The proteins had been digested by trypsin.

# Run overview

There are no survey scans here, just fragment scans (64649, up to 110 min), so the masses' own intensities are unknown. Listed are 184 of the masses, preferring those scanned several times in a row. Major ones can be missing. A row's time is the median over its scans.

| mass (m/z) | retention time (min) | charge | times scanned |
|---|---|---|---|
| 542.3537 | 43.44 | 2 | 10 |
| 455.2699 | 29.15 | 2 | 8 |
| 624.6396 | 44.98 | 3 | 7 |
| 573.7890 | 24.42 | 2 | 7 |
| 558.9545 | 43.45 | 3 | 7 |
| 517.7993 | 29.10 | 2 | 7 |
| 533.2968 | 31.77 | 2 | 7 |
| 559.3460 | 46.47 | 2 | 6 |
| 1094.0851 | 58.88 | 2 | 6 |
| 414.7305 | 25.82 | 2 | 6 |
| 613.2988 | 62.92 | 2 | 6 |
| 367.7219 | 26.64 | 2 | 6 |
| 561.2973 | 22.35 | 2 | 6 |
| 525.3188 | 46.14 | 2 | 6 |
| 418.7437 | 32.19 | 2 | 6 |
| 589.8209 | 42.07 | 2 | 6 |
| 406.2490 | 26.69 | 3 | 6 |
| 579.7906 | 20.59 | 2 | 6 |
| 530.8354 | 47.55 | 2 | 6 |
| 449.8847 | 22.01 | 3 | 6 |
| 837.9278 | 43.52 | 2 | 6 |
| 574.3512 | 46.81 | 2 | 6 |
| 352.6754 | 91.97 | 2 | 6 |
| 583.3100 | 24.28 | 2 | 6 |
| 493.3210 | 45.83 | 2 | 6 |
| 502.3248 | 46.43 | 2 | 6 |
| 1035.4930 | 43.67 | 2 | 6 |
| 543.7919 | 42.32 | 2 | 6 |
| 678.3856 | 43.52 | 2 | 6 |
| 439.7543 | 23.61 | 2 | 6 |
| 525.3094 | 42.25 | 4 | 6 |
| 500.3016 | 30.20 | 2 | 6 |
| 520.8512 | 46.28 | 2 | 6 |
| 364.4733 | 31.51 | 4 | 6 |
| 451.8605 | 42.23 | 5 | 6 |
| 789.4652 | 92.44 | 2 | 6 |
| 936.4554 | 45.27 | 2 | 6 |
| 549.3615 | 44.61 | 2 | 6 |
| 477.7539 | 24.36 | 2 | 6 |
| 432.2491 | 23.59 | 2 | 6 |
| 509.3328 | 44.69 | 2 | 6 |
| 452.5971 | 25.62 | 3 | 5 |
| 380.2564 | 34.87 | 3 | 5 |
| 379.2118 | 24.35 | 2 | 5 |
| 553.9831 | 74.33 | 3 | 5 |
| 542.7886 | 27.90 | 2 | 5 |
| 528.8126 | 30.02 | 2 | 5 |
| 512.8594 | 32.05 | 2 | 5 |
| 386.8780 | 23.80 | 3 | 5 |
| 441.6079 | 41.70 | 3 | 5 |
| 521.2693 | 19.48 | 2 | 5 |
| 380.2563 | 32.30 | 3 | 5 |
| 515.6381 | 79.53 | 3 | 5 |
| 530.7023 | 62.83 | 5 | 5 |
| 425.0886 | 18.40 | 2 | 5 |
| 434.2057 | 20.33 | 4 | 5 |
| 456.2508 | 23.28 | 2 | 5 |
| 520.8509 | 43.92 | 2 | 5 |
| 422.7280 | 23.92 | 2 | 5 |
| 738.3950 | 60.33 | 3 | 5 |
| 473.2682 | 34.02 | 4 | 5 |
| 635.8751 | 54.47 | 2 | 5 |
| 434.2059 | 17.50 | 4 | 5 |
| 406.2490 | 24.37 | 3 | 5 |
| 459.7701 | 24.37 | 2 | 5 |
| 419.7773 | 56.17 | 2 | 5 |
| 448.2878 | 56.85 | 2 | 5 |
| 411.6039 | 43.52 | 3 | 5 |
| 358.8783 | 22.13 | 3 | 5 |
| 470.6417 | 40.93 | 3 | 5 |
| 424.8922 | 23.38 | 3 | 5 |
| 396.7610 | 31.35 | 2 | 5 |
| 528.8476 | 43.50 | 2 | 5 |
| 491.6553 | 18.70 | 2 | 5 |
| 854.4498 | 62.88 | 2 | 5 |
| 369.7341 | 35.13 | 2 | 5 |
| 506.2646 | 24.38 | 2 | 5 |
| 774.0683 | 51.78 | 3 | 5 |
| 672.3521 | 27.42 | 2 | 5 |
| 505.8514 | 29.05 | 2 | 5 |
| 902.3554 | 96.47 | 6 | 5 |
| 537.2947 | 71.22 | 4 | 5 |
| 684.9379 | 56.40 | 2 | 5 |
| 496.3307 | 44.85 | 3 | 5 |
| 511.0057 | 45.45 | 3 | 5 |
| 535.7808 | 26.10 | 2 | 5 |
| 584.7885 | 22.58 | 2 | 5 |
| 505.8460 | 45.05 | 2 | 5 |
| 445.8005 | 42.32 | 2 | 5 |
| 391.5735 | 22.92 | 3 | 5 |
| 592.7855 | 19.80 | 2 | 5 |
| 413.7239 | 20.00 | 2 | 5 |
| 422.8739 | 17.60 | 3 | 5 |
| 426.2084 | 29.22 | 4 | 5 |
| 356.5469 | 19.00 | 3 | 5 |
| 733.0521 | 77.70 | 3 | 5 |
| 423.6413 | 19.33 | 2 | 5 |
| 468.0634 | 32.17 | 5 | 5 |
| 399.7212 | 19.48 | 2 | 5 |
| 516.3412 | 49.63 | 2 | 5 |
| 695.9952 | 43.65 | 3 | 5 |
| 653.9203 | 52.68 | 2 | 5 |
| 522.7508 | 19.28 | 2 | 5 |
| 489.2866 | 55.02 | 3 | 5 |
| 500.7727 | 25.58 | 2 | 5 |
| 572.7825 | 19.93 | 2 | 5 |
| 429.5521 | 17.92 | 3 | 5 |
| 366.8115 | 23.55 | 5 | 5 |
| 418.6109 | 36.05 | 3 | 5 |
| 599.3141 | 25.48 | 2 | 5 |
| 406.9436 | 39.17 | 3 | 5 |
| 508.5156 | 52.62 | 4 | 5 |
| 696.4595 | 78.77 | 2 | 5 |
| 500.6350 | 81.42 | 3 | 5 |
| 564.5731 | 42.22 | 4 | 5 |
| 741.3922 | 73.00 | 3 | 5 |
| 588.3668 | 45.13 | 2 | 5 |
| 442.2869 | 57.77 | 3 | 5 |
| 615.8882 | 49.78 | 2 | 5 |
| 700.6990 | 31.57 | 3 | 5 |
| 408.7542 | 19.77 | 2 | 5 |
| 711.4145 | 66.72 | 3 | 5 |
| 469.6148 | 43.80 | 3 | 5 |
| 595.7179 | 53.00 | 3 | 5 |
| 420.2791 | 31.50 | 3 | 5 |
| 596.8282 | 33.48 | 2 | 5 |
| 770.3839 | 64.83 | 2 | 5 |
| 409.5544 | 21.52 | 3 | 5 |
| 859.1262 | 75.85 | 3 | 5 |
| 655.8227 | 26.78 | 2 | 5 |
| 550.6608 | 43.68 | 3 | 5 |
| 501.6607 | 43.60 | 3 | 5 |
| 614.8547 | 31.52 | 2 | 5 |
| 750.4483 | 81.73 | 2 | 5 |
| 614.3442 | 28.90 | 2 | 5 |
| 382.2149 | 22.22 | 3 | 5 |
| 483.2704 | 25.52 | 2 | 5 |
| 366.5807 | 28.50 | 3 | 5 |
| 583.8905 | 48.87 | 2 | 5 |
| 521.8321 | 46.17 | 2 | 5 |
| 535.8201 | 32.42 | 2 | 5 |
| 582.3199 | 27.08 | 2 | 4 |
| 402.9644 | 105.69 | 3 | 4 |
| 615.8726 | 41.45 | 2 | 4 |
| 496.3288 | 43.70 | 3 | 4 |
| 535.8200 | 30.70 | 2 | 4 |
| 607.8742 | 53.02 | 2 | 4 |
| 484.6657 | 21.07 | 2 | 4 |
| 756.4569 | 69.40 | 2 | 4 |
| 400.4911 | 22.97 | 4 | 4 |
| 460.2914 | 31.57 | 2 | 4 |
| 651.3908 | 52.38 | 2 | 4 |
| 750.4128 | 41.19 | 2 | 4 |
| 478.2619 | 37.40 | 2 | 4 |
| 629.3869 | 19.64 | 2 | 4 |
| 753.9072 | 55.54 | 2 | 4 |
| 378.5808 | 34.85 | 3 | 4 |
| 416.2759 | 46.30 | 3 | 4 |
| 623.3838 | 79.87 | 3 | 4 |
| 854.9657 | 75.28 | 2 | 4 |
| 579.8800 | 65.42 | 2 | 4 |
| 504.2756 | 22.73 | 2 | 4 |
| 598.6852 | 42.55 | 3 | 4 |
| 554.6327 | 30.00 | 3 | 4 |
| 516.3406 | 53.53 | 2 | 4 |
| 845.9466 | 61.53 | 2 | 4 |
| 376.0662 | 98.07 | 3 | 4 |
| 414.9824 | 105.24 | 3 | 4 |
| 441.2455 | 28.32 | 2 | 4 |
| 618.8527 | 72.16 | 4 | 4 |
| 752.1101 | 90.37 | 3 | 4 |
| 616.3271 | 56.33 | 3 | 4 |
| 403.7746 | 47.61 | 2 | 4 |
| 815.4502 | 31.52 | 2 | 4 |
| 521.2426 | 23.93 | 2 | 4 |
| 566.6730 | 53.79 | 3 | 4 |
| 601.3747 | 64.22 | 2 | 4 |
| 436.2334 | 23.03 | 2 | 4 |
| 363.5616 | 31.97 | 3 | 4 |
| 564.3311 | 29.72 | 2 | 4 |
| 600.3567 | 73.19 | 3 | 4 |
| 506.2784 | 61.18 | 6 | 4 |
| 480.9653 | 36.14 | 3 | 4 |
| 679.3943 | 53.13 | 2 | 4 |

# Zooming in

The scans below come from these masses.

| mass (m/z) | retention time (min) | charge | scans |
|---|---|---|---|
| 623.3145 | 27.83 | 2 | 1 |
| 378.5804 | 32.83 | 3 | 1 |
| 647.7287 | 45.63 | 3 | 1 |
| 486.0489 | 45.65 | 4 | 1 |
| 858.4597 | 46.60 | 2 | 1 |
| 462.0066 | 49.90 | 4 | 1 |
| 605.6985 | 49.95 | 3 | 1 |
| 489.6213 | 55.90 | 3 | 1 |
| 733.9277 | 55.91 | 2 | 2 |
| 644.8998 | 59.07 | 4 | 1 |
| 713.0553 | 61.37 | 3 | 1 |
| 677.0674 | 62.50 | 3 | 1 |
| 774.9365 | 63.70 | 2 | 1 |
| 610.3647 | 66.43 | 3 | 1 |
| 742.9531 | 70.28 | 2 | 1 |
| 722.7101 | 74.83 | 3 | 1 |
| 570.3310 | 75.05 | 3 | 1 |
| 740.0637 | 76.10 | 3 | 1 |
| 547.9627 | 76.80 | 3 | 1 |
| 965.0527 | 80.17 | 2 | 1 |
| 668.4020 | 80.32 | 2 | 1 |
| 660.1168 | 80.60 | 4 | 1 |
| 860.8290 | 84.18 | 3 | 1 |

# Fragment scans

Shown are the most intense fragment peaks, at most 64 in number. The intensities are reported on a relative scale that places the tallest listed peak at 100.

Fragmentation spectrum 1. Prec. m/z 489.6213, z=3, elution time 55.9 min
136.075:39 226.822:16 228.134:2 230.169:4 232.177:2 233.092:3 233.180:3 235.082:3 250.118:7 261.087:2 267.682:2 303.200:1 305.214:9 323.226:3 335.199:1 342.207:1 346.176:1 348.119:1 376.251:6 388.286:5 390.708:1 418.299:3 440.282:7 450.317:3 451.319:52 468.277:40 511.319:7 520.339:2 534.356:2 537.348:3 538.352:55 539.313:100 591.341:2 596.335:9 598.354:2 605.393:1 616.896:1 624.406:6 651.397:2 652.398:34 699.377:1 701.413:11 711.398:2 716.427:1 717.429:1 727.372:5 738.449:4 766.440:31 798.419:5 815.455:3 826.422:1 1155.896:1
Explained peaks: 451.319: y1 +K[TMTpro], 538.352: y2 +S, 701.413: y3 +Y, 815.455: y4 +N, 468.277: b1 +[TMTpro]-Y, 539.313: b2 +A, 652.398: b3 +I, 766.440: b4 +N, 520.339: y2-H2O, 342.207: y3-H2O(2+), 440.282: a1, 511.319: a2, 624.406: a3, 738.449: a4, 228.134: int. IN, 136.075: imm Y, 305.214: tag ion
Peptide call: [TMTpro]-YAINYSK[TMTpro]
Probability: 0.99
Could also be: n/a

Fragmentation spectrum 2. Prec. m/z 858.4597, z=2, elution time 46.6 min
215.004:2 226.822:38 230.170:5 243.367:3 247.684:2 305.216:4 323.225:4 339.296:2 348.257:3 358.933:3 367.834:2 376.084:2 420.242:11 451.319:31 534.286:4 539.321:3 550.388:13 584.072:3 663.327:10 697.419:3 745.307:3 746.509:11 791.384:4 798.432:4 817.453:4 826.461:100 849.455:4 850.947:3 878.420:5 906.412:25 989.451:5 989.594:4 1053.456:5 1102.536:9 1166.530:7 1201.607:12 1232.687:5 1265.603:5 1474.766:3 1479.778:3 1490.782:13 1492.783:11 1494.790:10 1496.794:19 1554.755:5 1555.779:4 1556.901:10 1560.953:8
Explained peaks: 451.319: y1 +K[TMTpro], 550.388: y2 +V, 420.242: b1 +[TMTpro]-D, 534.286: b2 +N, 663.327: b3 +E, 791.384: b4 +Q, 906.412: b5 +D, 1053.456: b6 +M[Oxidation], 1166.530: b7 +I, 1265.603: b8 +V, 746.509: y4-CH4SO, 989.594: y6-CH4SO, 1232.687: y8-CH4SO, 989.451: b6-CH4SO, 1102.536: b7-CH4SO, 1201.607: b8-CH4SO, 878.420: a5, 826.461: precursor-CH4SO(2+), 849.455: precursor-H2O(2+), 305.216: tag ion
Peptide call: [TMTpro]-DNEQDM[Oxidation]IVK[TMTpro]
Probability: 0.99
Could also be: n/a

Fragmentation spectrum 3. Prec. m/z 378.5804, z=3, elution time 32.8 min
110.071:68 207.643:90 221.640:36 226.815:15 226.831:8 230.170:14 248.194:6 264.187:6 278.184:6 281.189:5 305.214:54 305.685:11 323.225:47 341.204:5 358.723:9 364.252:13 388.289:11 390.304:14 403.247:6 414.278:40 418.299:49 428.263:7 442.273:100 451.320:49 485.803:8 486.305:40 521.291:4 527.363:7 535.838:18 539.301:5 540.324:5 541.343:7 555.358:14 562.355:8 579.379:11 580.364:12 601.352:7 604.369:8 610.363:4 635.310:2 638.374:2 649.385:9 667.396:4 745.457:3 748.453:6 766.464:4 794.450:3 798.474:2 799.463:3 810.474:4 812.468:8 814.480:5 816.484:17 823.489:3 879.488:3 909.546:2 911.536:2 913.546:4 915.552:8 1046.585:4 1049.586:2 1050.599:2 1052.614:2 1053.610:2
Explained peaks: -
Peptide call: not identified

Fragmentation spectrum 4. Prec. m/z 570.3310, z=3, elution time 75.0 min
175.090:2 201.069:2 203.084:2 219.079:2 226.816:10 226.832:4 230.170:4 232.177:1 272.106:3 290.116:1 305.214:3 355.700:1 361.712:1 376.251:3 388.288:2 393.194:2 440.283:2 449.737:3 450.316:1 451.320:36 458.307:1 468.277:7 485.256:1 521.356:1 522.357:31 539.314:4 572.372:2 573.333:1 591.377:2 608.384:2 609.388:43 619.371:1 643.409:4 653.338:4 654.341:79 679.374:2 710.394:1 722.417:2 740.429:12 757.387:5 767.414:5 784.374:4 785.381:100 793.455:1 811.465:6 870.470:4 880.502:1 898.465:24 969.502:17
Explained peaks: 458.307: y4, 573.333: y5 +D, 710.394: y6 +H, 355.700: y6(2+), 767.414: y7 +G, 880.502: y8 +I, 376.251: b1 +[TMTpro]-A, 572.372: b3 +PV, 643.409: b4 +A, 305.214: tag ion
Peptide call: [TMTpro]-APVAWIGHDLVAR
Probability: 0.90
Could also be: n/a
Likely co-fragmented peptide: [TMTpro]-YADMLAMSAK[TMTpro]/3 at m/z 570.31, with 451.320: y1, 522.357: y2, 539.314: b2, 609.388: y3, 654.341: b3, 740.429: y4, 785.381: b4, 811.465: y5, 898.465: b5, 969.502: b6

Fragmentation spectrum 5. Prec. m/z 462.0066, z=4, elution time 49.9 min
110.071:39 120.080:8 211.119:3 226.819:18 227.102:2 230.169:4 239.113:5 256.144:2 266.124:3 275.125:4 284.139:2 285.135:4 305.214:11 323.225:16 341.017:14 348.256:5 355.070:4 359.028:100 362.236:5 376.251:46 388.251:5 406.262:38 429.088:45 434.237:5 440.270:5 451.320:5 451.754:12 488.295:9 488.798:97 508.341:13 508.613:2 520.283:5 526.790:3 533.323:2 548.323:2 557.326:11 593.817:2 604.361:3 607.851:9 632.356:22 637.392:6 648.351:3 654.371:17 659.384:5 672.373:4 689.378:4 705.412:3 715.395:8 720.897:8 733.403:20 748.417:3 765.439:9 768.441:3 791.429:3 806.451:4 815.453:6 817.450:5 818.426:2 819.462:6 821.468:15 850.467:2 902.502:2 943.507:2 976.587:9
Explained peaks: 451.320: y1 +K[TMTpro], 508.341: y2 +G, 765.439: y4 +QE, 902.502: y5 +H, 451.754: y5(2+), 520.283: y6(2+) +H, 593.817: y7(2+) +F, 376.251: b1 +[TMTpro]-A, 659.384: b3 +PW, 806.451: b4 +F, 943.507: b5 +H, 748.417: y4-NH3, 348.256: a1, 110.071: imm H, 120.080: imm F, 305.214: tag ion
Peptide call: [TMTpro]-APWFHHQEGK[TMTpro]
Probability: 0.99
Could also be: n/a

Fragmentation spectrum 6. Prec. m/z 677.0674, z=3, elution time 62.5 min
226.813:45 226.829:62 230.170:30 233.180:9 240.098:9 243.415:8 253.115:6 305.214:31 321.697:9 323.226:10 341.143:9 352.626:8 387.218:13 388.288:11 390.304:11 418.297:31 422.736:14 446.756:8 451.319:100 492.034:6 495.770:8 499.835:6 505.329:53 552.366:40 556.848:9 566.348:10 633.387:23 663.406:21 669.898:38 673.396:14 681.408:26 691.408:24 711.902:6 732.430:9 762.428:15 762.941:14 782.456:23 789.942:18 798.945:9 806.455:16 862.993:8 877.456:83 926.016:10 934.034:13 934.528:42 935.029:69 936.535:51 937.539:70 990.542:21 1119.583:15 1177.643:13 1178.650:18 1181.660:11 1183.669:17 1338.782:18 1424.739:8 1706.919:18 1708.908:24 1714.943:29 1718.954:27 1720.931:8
Explained peaks: 451.319: y1 +K[TMTpro], 566.348: y2 +D, 499.835: y3(2+) +K[TMTpro], 556.848: y4(2+) +N, 1338.782: y6 +PE, 669.898: y6(2+), 762.941: y7(2+) +W, 806.455: y8(2+) +S, 418.297: b1 +[TMTpro]-L, 505.329: b2 +S, 691.408: b3 +W, 732.430: b7(2+), 789.942: b8(2+) +D, 673.396: b3-H2O, 390.304: a1, 663.406: a3, 341.143: int. PEN, 305.214: tag ion
Peptide call: [TMTpro]-LSWPENK[TMTpro]DK[TMTpro]
Probability: 0.99
Could also be: n/a
Likely co-fragmented peptide: [TMTpro]-SIQEDLEQTETK[TMTpro]/3 at m/z 677.04, with 552.366: y2, 633.387: b3, 681.408: y3, 762.428: b4, 782.456: y4, 877.456: b5, 990.542: b6, 1119.583: b7

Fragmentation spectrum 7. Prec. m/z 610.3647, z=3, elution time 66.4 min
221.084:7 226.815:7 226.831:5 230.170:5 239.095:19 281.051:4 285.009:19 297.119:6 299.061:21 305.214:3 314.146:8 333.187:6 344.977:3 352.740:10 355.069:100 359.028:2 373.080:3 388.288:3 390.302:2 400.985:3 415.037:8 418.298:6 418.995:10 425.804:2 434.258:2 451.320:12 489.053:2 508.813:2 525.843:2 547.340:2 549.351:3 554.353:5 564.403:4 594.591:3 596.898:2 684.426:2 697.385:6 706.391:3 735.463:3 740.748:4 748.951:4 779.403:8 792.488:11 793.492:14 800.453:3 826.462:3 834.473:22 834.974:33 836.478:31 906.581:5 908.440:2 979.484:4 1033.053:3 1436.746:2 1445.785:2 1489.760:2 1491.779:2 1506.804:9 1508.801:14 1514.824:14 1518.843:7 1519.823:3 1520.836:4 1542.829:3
Explained peaks: 333.187: y3 +SAR, 779.403: y7, 908.440: y8 +E, 979.484: y9 +A, 706.391: y10(2+) +K[TMTpro], 418.298: b1 +[TMTpro]-L, 425.804: b2(2+) +K[TMTpro], 525.843: b4(2+) +AE, 554.353: b5(2+) +G, 684.426: b7(2+) +LF, 748.951: b8(2+) +E, 697.385: y10-H2O(2+), 390.302: a1, 305.214: tag ion
Peptide call: [TMTpro]-LK[TMTpro]AEGLFESAR
Probability: 0.90
Could also be: n/a

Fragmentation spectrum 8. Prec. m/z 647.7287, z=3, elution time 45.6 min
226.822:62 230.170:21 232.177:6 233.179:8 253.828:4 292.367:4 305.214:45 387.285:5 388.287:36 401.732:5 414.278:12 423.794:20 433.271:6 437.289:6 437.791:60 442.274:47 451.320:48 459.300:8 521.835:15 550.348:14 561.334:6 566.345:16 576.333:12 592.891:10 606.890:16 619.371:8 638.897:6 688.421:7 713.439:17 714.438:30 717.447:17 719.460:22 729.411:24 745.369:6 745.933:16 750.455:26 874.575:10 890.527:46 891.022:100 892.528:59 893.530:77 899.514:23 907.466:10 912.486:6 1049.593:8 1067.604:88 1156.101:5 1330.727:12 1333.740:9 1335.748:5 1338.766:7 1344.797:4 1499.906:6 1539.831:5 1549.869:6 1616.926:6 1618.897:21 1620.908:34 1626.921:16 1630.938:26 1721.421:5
Explained peaks: 451.320: y1 +K[TMTpro], 566.345: y2 +D, 729.411: y3 +Y, 899.514: y5 +GL, 1067.604: y7 +PA, 1499.906: y8 +K[TMTpro], 750.455: y8(2+), 442.274: b1 +[TMTpro]-H, 874.575: b2 +K[TMTpro], 437.791: b2(2+), 521.835: b4(2+) +PA, 550.348: b5(2+) +G, 606.890: b6(2+) +L, 688.421: b7(2+) +Y, 745.933: b8(2+) +D, 1049.593: y7-H2O, 414.278: a1, 305.214: tag ion
Peptide call: [TMTpro]-HK[TMTpro]PAGLYDK[TMTpro]
Probability: 0.99
Could also be: n/a

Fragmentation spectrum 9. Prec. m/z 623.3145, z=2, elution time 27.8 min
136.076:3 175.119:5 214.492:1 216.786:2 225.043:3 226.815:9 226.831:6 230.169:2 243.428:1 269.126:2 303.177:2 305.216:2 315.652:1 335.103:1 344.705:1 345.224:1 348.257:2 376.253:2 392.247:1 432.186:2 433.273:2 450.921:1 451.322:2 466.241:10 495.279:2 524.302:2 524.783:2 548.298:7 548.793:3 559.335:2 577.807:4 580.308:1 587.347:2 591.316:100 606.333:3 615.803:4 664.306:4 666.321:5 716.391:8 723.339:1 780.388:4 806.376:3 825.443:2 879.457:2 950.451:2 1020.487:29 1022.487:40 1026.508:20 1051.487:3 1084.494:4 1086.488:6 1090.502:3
Explained peaks: 175.119: y1 +R, 303.177: y2 +Q, 466.241: y3 +Y, 666.321: y5 +AE, 376.253: b1 +[TMTpro]-A, 433.273: b2 +G, 580.308: b3 +M[Oxidation], 780.388: b5 +AE, 806.376: y7-CH4SO, 587.347: b4-CH4SO, 716.391: b5-CH4SO, 879.457: b6-CH4SO, 348.257: a1, 591.316: precursor-CH4SO(2+), 136.076: imm Y, 305.216: tag ion
Peptide call: [TMTpro]-AGM[Oxidation]AEYQR
Probability: 0.90
Could also be: n/a

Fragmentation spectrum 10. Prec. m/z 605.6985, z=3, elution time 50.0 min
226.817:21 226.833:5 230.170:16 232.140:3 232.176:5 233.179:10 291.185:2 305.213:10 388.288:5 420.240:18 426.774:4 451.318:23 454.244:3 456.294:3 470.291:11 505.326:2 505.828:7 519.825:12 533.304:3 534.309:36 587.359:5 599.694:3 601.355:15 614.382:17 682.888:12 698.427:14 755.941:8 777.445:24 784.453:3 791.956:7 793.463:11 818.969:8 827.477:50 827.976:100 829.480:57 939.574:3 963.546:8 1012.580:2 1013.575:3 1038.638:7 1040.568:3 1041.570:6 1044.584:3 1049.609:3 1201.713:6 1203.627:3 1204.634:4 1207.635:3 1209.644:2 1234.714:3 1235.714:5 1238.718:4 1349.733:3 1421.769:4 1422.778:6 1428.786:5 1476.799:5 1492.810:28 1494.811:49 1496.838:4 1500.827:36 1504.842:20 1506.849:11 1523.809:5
Explained peaks: 451.318: y1 +K[TMTpro], 614.382: y2 +Y, 777.445: y3 +Y, 963.546: y5 +SV, 698.427: y6(2+) +K[TMTpro], 420.240: b1 +[TMTpro]-D, 426.774: b2(2+) +K[TMTpro], 939.574: b3 +S, 470.291: b3(2+), 1038.638: b4 +V, 519.825: b4(2+), 1201.713: b5 +Y, 601.355: b5(2+), 682.888: b6(2+) +Y, 599.694: precursor-H2O(3+), 305.213: tag ion
Peptide call: [TMTpro]-DK[TMTpro]SVYYK[TMTpro]
Probability: 0.99
Could also be: n/a

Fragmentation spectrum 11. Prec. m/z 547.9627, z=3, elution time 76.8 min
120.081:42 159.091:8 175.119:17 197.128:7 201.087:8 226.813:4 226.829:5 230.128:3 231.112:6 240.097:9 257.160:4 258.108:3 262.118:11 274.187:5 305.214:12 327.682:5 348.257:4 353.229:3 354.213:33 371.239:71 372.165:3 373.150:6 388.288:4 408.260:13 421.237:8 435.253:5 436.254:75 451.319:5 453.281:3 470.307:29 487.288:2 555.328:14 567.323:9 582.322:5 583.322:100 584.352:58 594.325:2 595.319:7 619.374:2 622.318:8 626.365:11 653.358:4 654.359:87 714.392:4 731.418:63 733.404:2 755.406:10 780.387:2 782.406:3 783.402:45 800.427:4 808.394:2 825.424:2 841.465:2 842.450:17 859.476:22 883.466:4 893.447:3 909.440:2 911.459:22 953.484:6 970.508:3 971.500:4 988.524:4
Explained peaks: 175.119: y1 +R, 274.187: y2 +V, 371.239: y3 +P, 470.307: y4 +V, 584.352: y5 +N, 731.418: y6 +F, 859.476: y7 +Q, 988.524: y8 +E, 436.254: b1 +[TMTpro]-M, 583.322: b2 +F, 654.359: b3 +A, 783.402: b4 +E, 911.459: b5 +Q, 257.160: y2-NH3, 353.229: y3-H2O, 354.213: y3-NH3, 453.281: y4-NH3, 567.323: y5-NH3, 714.392: y6-NH3, 842.450: y7-NH3, 970.508: y8-H2O, 971.500: y8-NH3, 893.447: b5-H2O, 408.260: a1, 555.328: a2, 626.365: a3, 755.406: a4, 883.466: a5, 197.128: int. VP, 201.087: int. AE, 240.097: int. EQ-H2O, 258.108: int. EQ, 262.118: int. FN, 120.081: imm F, 305.214: tag ion
Peptide call: [TMTpro]-MFAEQFNVPVR
Probability: 0.99
Could also be: n/a

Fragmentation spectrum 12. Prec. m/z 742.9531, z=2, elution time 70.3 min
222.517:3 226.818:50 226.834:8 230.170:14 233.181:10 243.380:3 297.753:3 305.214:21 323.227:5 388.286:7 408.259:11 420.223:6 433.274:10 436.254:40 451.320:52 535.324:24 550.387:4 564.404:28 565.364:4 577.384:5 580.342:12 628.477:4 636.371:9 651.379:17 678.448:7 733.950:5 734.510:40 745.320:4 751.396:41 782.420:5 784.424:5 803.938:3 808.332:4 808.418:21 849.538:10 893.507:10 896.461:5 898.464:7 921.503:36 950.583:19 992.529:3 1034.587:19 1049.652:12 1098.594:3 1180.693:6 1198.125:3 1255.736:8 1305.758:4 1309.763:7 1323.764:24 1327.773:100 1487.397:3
Explained peaks: 451.320: y1 +K[TMTpro], 564.404: y2 +L, 734.510: y4 +GI, 849.538: y5 +D, 1049.652: y7 +IS, 436.254: b1 +[TMTpro]-M, 636.371: b3 +IS, 751.396: b4 +D, 808.418: b5 +G, 921.503: b6 +I, 1034.587: b7 +L, 408.259: a1, 893.507: a6, 733.950: precursor-H2O(2+), 305.214: tag ion
Peptide call: [TMTpro]-MISDGILK[TMTpro]
Probability: 0.99
Could also be: n/a
Likely co-fragmented peptide: [TMTpro]-GAFAMGGM[Oxidation]AAFIPSK[TMTpro]DEEHNNQVLNK[TMTpro]/5 at m/z 741.79, with 433.274: b2, 565.364: y2, 580.342: b3, 651.379: b4, 678.448: y3, 782.420: b5, 896.461: b7

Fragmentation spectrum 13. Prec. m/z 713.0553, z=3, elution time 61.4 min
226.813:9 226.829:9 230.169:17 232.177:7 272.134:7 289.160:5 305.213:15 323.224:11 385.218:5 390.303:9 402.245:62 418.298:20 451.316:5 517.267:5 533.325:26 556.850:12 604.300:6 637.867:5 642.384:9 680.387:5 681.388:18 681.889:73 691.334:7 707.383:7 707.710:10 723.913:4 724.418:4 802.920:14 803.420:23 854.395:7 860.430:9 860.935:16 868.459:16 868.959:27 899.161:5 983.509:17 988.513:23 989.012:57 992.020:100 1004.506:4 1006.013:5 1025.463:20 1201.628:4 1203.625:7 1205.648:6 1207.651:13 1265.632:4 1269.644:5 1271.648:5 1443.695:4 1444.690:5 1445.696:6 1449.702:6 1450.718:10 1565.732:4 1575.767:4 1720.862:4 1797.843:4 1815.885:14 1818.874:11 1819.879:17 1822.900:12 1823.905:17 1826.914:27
Explained peaks: 289.160: y2 +NR, 402.245: y3 +L, 517.267: y4 +D, 604.300: y5 +S, 691.334: y6 +S, 854.395: y7 +Y, 1025.463: y9 +GN, 802.920: y11(2+) +FK[TMTpro], 860.430: y12(2+) +D, 418.298: b1 +[TMTpro]-I, 533.325: b2 +D, 680.387: b3 +F, 556.850: b4(2+) +K[TMTpro], 642.384: b6(2+) +GN, 723.913: b7(2+) +Y, 868.459: b10(2+) +SSD, 272.134: y2-NH3, 385.218: y3-NH3, 390.303: a1, 707.383: precursor-NH3(3+), 305.213: tag ion, 724.418: b7(2+)+i, 803.420: y11(2+)+i, 860.935: y12(2+)+i, 868.959: b10(2+)+i
Peptide call: [TMTpro]-IDFK[TMTpro]GNYSSDLNR
Probability: 0.99
Could also be: n/a

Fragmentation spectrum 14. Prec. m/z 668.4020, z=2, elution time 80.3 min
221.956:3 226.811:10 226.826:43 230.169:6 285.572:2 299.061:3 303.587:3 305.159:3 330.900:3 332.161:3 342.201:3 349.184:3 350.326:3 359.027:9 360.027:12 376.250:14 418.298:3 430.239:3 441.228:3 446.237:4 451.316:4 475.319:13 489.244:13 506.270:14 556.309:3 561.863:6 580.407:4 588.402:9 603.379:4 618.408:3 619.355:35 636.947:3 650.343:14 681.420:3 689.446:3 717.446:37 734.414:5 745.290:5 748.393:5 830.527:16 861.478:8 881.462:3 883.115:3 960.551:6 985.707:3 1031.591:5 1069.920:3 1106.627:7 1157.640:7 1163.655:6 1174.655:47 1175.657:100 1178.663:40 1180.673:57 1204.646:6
Explained peaks: 506.270: y4, 619.355: y5 +I, 748.393: y6 +E, 861.478: y7 +L, 960.551: y8 +V, 376.250: b1 +[TMTpro]-A, 475.319: b2 +V, 588.402: b3 +L, 717.446: b4 +E, 830.527: b5 +I, 305.159: y2-NH3, 489.244: y4-NH3, 689.446: a4, 332.161: int. PSF, 342.201: int. VLE
Peptide call: [TMTpro]-AVLEIPSFR
Probability: 0.99
Could also be: n/a

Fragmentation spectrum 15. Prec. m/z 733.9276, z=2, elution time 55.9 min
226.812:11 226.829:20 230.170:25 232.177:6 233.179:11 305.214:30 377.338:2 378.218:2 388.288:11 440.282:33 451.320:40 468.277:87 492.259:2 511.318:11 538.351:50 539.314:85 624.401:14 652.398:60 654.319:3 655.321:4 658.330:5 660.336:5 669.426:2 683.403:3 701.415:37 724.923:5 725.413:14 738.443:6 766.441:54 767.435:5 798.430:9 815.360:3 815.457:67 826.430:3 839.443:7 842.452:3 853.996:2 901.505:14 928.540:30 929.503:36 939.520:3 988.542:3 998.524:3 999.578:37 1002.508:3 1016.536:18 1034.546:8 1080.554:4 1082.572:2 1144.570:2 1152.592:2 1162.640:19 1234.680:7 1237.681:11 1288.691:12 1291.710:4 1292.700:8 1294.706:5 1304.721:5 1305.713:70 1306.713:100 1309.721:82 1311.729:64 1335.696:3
The same neutral mass as scan 1, at another charge and at about the same time. The peaks in common include that scan's b1, b2, b3, b4, y1, y2, y3 and y4.
Explained peaks: 451.320: y1 +K[TMTpro], 538.351: y2 +S, 701.415: y3 +Y, 815.457: y4 +N, 928.540: y5 +I, 999.578: y6 +A, 468.277: b1 +[TMTpro]-Y, 539.314: b2 +A, 652.398: b3 +I, 766.441: b4 +N, 929.503: b5 +Y, 1016.536: b6 +S, 683.403: y3-H2O, 798.430: y4-NH3, 998.524: b6-H2O, 440.282: a1, 511.318: a2, 624.401: a3, 738.443: a4, 901.505: a5, 988.542: a6, 724.923: precursor-H2O(2+), 725.413: precursor-NH3(2+), 305.214: tag ion
Peptide call: [TMTpro]-YAINYSK[TMTpro]
Probability: 0.99
Could also be: n/a

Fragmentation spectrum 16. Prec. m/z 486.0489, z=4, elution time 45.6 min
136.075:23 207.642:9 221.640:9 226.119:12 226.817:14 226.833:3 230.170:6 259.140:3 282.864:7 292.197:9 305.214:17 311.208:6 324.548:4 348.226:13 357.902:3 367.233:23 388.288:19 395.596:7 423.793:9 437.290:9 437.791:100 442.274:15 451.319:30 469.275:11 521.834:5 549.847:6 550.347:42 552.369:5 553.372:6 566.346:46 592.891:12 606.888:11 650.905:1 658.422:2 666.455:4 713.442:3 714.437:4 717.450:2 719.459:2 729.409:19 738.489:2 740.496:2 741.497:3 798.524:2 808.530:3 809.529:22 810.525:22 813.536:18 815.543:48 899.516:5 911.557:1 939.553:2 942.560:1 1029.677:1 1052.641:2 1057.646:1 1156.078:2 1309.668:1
Same neutral mass as scan 8, in a different charge state and at about the same time. The peaks in common include scan 8's b2(2+), b4(2+), b5(2+), b6(2+), y1, y2, y3 and y5.
Explained peaks: 451.319: y1 +K[TMTpro], 566.346: y2 +D, 729.409: y3 +Y, 899.516: y5 +GL, 442.274: b1 +[TMTpro]-H, 221.640: b1(2+), 437.791: b2(2+) +K[TMTpro], 292.197: b2(3+), 324.548: b3(3+) +P, 521.834: b4(2+) +A, 348.226: b4(3+), 550.347: b5(2+) +G, 367.233: b5(3+), 606.888: b6(2+) +L, 226.119: int. PAG, 658.422: int. K[TMTpro]PAG, 136.075: imm Y, 305.214: tag ion
Peptide call: [TMTpro]-HK[TMTpro]PAGLYDK[TMTpro]
Probability: 0.99
Could also be: n/a

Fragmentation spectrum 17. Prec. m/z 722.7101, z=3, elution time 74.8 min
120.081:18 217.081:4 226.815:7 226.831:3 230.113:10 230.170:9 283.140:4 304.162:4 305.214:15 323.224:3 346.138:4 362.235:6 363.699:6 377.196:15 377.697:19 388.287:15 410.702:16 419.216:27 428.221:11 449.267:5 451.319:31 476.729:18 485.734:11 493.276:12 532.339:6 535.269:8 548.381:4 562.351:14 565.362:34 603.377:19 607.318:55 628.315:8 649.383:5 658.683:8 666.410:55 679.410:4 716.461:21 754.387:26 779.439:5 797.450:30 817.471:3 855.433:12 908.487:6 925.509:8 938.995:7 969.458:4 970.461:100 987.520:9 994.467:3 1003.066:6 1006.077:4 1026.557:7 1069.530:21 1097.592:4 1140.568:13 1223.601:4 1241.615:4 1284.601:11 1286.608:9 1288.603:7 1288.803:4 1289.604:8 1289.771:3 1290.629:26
Explained peaks: 451.319: y1 +K[TMTpro], 565.362: y2 +N, 666.410: y3 +T, 797.450: y4 +M, 925.509: y5 +Q, 1026.557: y6 +T, 1097.592: y7 +A, 362.235: b1 +[TMTpro]-G, 493.276: b2 +M, 607.318: b3 +N, 754.387: b4 +F, 855.433: b5 +T, 970.461: b6 +D, 1069.530: b7 +V, 1140.568: b8 +A, 1241.615: b9 +T, 649.383: y3-NH3, 779.439: y4-H2O, 908.487: y5-NH3, 1223.601: b9-H2O, 217.081: int. TD, 230.113: int. TQ, 120.081: imm F, 305.214: tag ion
Peptide call: [TMTpro]-GMNFTDVATQMTNK[TMTpro]
Probability: 0.99
Could also be: n/a

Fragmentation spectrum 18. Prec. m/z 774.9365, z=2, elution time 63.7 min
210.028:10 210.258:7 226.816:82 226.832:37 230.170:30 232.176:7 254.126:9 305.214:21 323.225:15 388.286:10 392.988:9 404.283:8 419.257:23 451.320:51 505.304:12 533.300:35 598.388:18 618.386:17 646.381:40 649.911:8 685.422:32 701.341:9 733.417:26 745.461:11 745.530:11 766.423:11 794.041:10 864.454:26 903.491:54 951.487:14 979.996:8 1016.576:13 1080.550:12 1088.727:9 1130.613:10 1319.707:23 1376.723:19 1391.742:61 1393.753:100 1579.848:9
Explained peaks: 451.320: y1 +K[TMTpro], 598.388: y2 +F, 685.422: y3 +S, 903.491: y5 +SM, 1016.576: y6 +I, 1130.613: y7 +N, 419.257: b1 +[TMTpro]-N, 533.300: b2 +N, 646.381: b3 +I, 733.417: b4 +S, 864.454: b5 +M, 951.487: b6 +S, 1080.550: b7-H2O, 505.304: a2, 618.386: a3, 766.423: precursor-NH3(2+), 305.214: tag ion
Peptide call: [TMTpro]-NNISMSFK[TMTpro]
Probability: 0.99
Could also be: n/a

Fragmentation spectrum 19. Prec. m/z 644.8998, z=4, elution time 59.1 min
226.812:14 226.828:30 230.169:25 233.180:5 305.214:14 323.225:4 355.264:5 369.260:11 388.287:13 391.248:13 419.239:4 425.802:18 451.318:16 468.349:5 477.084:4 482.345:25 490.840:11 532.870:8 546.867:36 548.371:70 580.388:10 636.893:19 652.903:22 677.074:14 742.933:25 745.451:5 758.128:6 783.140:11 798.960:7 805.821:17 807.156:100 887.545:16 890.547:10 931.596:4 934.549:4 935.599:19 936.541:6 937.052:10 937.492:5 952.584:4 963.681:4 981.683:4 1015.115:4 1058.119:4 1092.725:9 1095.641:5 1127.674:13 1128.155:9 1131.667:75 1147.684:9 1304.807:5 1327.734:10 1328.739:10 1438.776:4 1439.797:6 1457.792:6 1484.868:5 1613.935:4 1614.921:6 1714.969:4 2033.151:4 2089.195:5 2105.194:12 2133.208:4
Explained peaks: 451.318: y1 +K[TMTpro], 548.371: y2 +P, 490.840: y3(2+) +K[TMTpro], 636.893: y5(2+) +YE, 1484.868: y7 +PD, 742.933: y7(2+), 369.260: b1(2+) +[TMTpro]-K[TMTpro], 425.802: b2(2+) +L, 963.681: b3 +I, 482.345: b3(2+), 1092.725: b4 +E, 546.867: b4(2+), 1304.807: b6 +PD, 652.903: b6(2+), 798.960: b8(2+) +YE, 1015.115: b9(2+) +K[TMTpro], 677.074: b9(3+), 937.492: int. PDYEK[TMTpro], 305.214: tag ion
Peptide call: [TMTpro]-K[TMTpro]LIEPDYEK[TMTpro]PK[TMTpro]
Probability: 0.99
Could also be: n/a

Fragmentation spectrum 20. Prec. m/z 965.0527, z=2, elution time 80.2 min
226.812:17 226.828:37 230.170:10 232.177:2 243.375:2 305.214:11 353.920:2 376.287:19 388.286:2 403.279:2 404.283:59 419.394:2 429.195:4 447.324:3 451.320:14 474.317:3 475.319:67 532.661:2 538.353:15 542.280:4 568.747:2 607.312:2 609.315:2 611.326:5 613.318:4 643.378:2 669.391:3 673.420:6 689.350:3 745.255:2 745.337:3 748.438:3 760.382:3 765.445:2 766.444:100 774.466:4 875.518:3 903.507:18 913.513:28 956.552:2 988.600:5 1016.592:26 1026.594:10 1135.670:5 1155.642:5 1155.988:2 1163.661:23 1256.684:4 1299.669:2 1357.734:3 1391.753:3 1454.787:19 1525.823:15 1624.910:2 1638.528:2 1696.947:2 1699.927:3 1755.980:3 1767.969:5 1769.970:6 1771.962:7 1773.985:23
Explained peaks: 451.320: y1 +K[TMTpro], 538.353: y2 +S, 669.391: y3 +M, 766.444: y4 +P, 913.513: y5 +F, 1026.594: y6 +L, 1155.642: y7 +E, 1256.684: y8 +T, 1357.734: y9 +T, 1454.787: y10 +P, 1525.823: y11 +A, 404.283: b1 +[TMTpro]-V, 475.319: b2 +A, 673.420: b4 +PT, 774.466: b5 +T, 903.507: b6 +E, 1016.592: b7 +L, 1163.661: b8 +F, 1391.753: b10 +PM, 748.438: y4-H2O, 376.287: a1, 447.324: a2, 875.518: a6, 988.600: a7, 1135.670: a8, 429.195: int. PTTE, 542.280: int. PTTEL, 689.350: int. PTTELF, 305.214: tag ion
Peptide call: [TMTpro]-VAPTTELFPMSK[TMTpro]
Probability: 0.99
Could also be: n/a

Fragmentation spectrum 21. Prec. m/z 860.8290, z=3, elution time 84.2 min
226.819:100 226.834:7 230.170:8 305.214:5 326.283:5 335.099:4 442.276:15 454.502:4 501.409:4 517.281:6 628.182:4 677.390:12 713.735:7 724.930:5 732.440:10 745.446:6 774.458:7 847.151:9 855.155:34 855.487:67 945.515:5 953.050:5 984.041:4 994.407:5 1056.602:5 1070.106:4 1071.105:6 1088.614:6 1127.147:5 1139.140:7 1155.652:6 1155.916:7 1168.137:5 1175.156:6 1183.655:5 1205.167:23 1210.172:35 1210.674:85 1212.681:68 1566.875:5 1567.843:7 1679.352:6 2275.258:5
Explained peaks: 442.276: y4, 945.515: y8, 724.930: y10(2+) +AK[TMTpro], 774.458: y11(2+) +V, 677.390: b3 +[TMTpro]-TRD, 517.281: b6(2+) +NEI, 1070.106: b13(2+), 855.155: precursor-NH3(3+), 305.214: tag ion, 855.487: precursor-NH3(3+)+i
Peptide call: [TMTpro]-TRDNEIVAK[TMTpro]LFNELGPR
Probability: 0.90
Could also be: n/a

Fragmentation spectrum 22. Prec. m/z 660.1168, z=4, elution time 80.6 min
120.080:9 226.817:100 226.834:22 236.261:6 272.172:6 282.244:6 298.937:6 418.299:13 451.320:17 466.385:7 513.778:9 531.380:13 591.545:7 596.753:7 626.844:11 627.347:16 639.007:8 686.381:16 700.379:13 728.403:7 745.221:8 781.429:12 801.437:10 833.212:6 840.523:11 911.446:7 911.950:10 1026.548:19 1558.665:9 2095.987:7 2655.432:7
Explained peaks: 801.437: y6, 1026.548: y8 +PQ, 513.778: y8(2+), 418.299: b1 +[TMTpro]-L, 531.380: b2 +I, 840.523: b5 +HAT, 626.844: b9(2+), 700.379: b10(2+) +F, 120.080: imm F, 627.347: b9(2+)+i
Peptide call: [TMTpro]-LIHATPEEGFLVPQLVNHYR
Probability: 0.90
Could also be: n/a

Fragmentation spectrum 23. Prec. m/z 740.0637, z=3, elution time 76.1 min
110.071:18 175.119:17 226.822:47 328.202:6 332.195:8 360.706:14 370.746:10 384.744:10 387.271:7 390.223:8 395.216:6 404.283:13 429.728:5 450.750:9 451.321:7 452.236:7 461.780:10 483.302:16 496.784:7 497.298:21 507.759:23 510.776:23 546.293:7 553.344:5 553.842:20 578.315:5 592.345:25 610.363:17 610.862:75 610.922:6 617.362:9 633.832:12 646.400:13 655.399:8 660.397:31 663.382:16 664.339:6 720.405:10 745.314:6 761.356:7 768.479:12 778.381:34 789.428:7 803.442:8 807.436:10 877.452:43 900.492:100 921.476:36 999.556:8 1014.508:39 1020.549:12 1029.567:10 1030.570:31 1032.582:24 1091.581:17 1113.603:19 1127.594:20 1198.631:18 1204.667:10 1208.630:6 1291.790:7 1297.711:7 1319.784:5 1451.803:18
Explained peaks: 175.119: y1 +R, 664.339: y5, 778.381: y6 +N, 877.452: y7 +V, 1014.508: y8 +H, 507.759: y8(2+), 1127.594: y9 +L, 1198.631: y10 +A, 1297.711: y11 +V, 404.283: b1 +[TMTpro]-V, 592.345: b3 +GM, 663.382: b4 +A, 720.405: b5 +G, 807.436: b6 +S, 921.476: b7 +N, 1020.549: b8 +V, 1091.581: b9 +A, 1204.667: b10 +L, 761.356: y6-NH3, 789.428: b6-H2O, 110.071: imm H
Peptide call: [TMTpro]-VGMAGSNVALHVNNLFDR
Probability: 0.99
Could also be: n/a
Likely co-fragmented peptide: [TMTpro]-RGHIPGALNVPWTELVR/3 at m/z 740.43, with 387.271: y3, 617.362: y5, 655.399: b3, 768.479: b4, 803.442: y6, 900.492: y7, 999.556: y8, 1113.603: y9, 1319.784: b10, 1451.803: y13

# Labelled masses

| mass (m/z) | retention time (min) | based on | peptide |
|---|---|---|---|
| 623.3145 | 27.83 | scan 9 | [TMTpro]-AGM[Oxidation]AEYQR |
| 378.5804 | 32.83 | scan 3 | unlabelled |
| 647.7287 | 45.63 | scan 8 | [TMTpro]-HK[TMTpro]PAGLYDK[TMTpro] |
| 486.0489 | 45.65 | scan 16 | [TMTpro]-HK[TMTpro]PAGLYDK[TMTpro] |
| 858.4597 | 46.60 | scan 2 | [TMTpro]-DNEQDM[Oxidation]IVK[TMTpro] |
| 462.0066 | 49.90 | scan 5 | [TMTpro]-APWFHHQEGK[TMTpro] |
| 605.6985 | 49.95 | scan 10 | [TMTpro]-DK[TMTpro]SVYYK[TMTpro] |
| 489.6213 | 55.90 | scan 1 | [TMTpro]-YAINYSK[TMTpro] |
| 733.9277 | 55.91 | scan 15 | [TMTpro]-YAINYSK[TMTpro] |
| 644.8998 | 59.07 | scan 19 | [TMTpro]-K[TMTpro]LIEPDYEK[TMTpro]PK[TMTpro] |
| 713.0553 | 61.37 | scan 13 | [TMTpro]-IDFK[TMTpro]GNYSSDLNR |
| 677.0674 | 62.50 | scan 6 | [TMTpro]-LSWPENK[TMTpro]DK[TMTpro] |
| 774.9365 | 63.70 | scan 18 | [TMTpro]-NNISMSFK[TMTpro] |
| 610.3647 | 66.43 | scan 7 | [TMTpro]-LK[TMTpro]AEGLFESAR |
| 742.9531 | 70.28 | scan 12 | [TMTpro]-MISDGILK[TMTpro] |
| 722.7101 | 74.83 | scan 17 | [TMTpro]-GMNFTDVATQMTNK[TMTpro] |
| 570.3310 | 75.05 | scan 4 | [TMTpro]-APVAWIGHDLVAR |
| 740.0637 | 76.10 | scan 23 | [TMTpro]-VGMAGSNVALHVNNLFDR |
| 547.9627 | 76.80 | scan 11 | [TMTpro]-MFAEQFNVPVR |
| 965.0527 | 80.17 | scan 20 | [TMTpro]-VAPTTELFPMSK[TMTpro] |
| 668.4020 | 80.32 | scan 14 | [TMTpro]-AVLEIPSFR |
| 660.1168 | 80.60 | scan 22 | [TMTpro]-LIHATPEEGFLVPQLVNHYR |
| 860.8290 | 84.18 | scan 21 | [TMTpro]-TRDNEIVAK[TMTpro]LFNELGPR |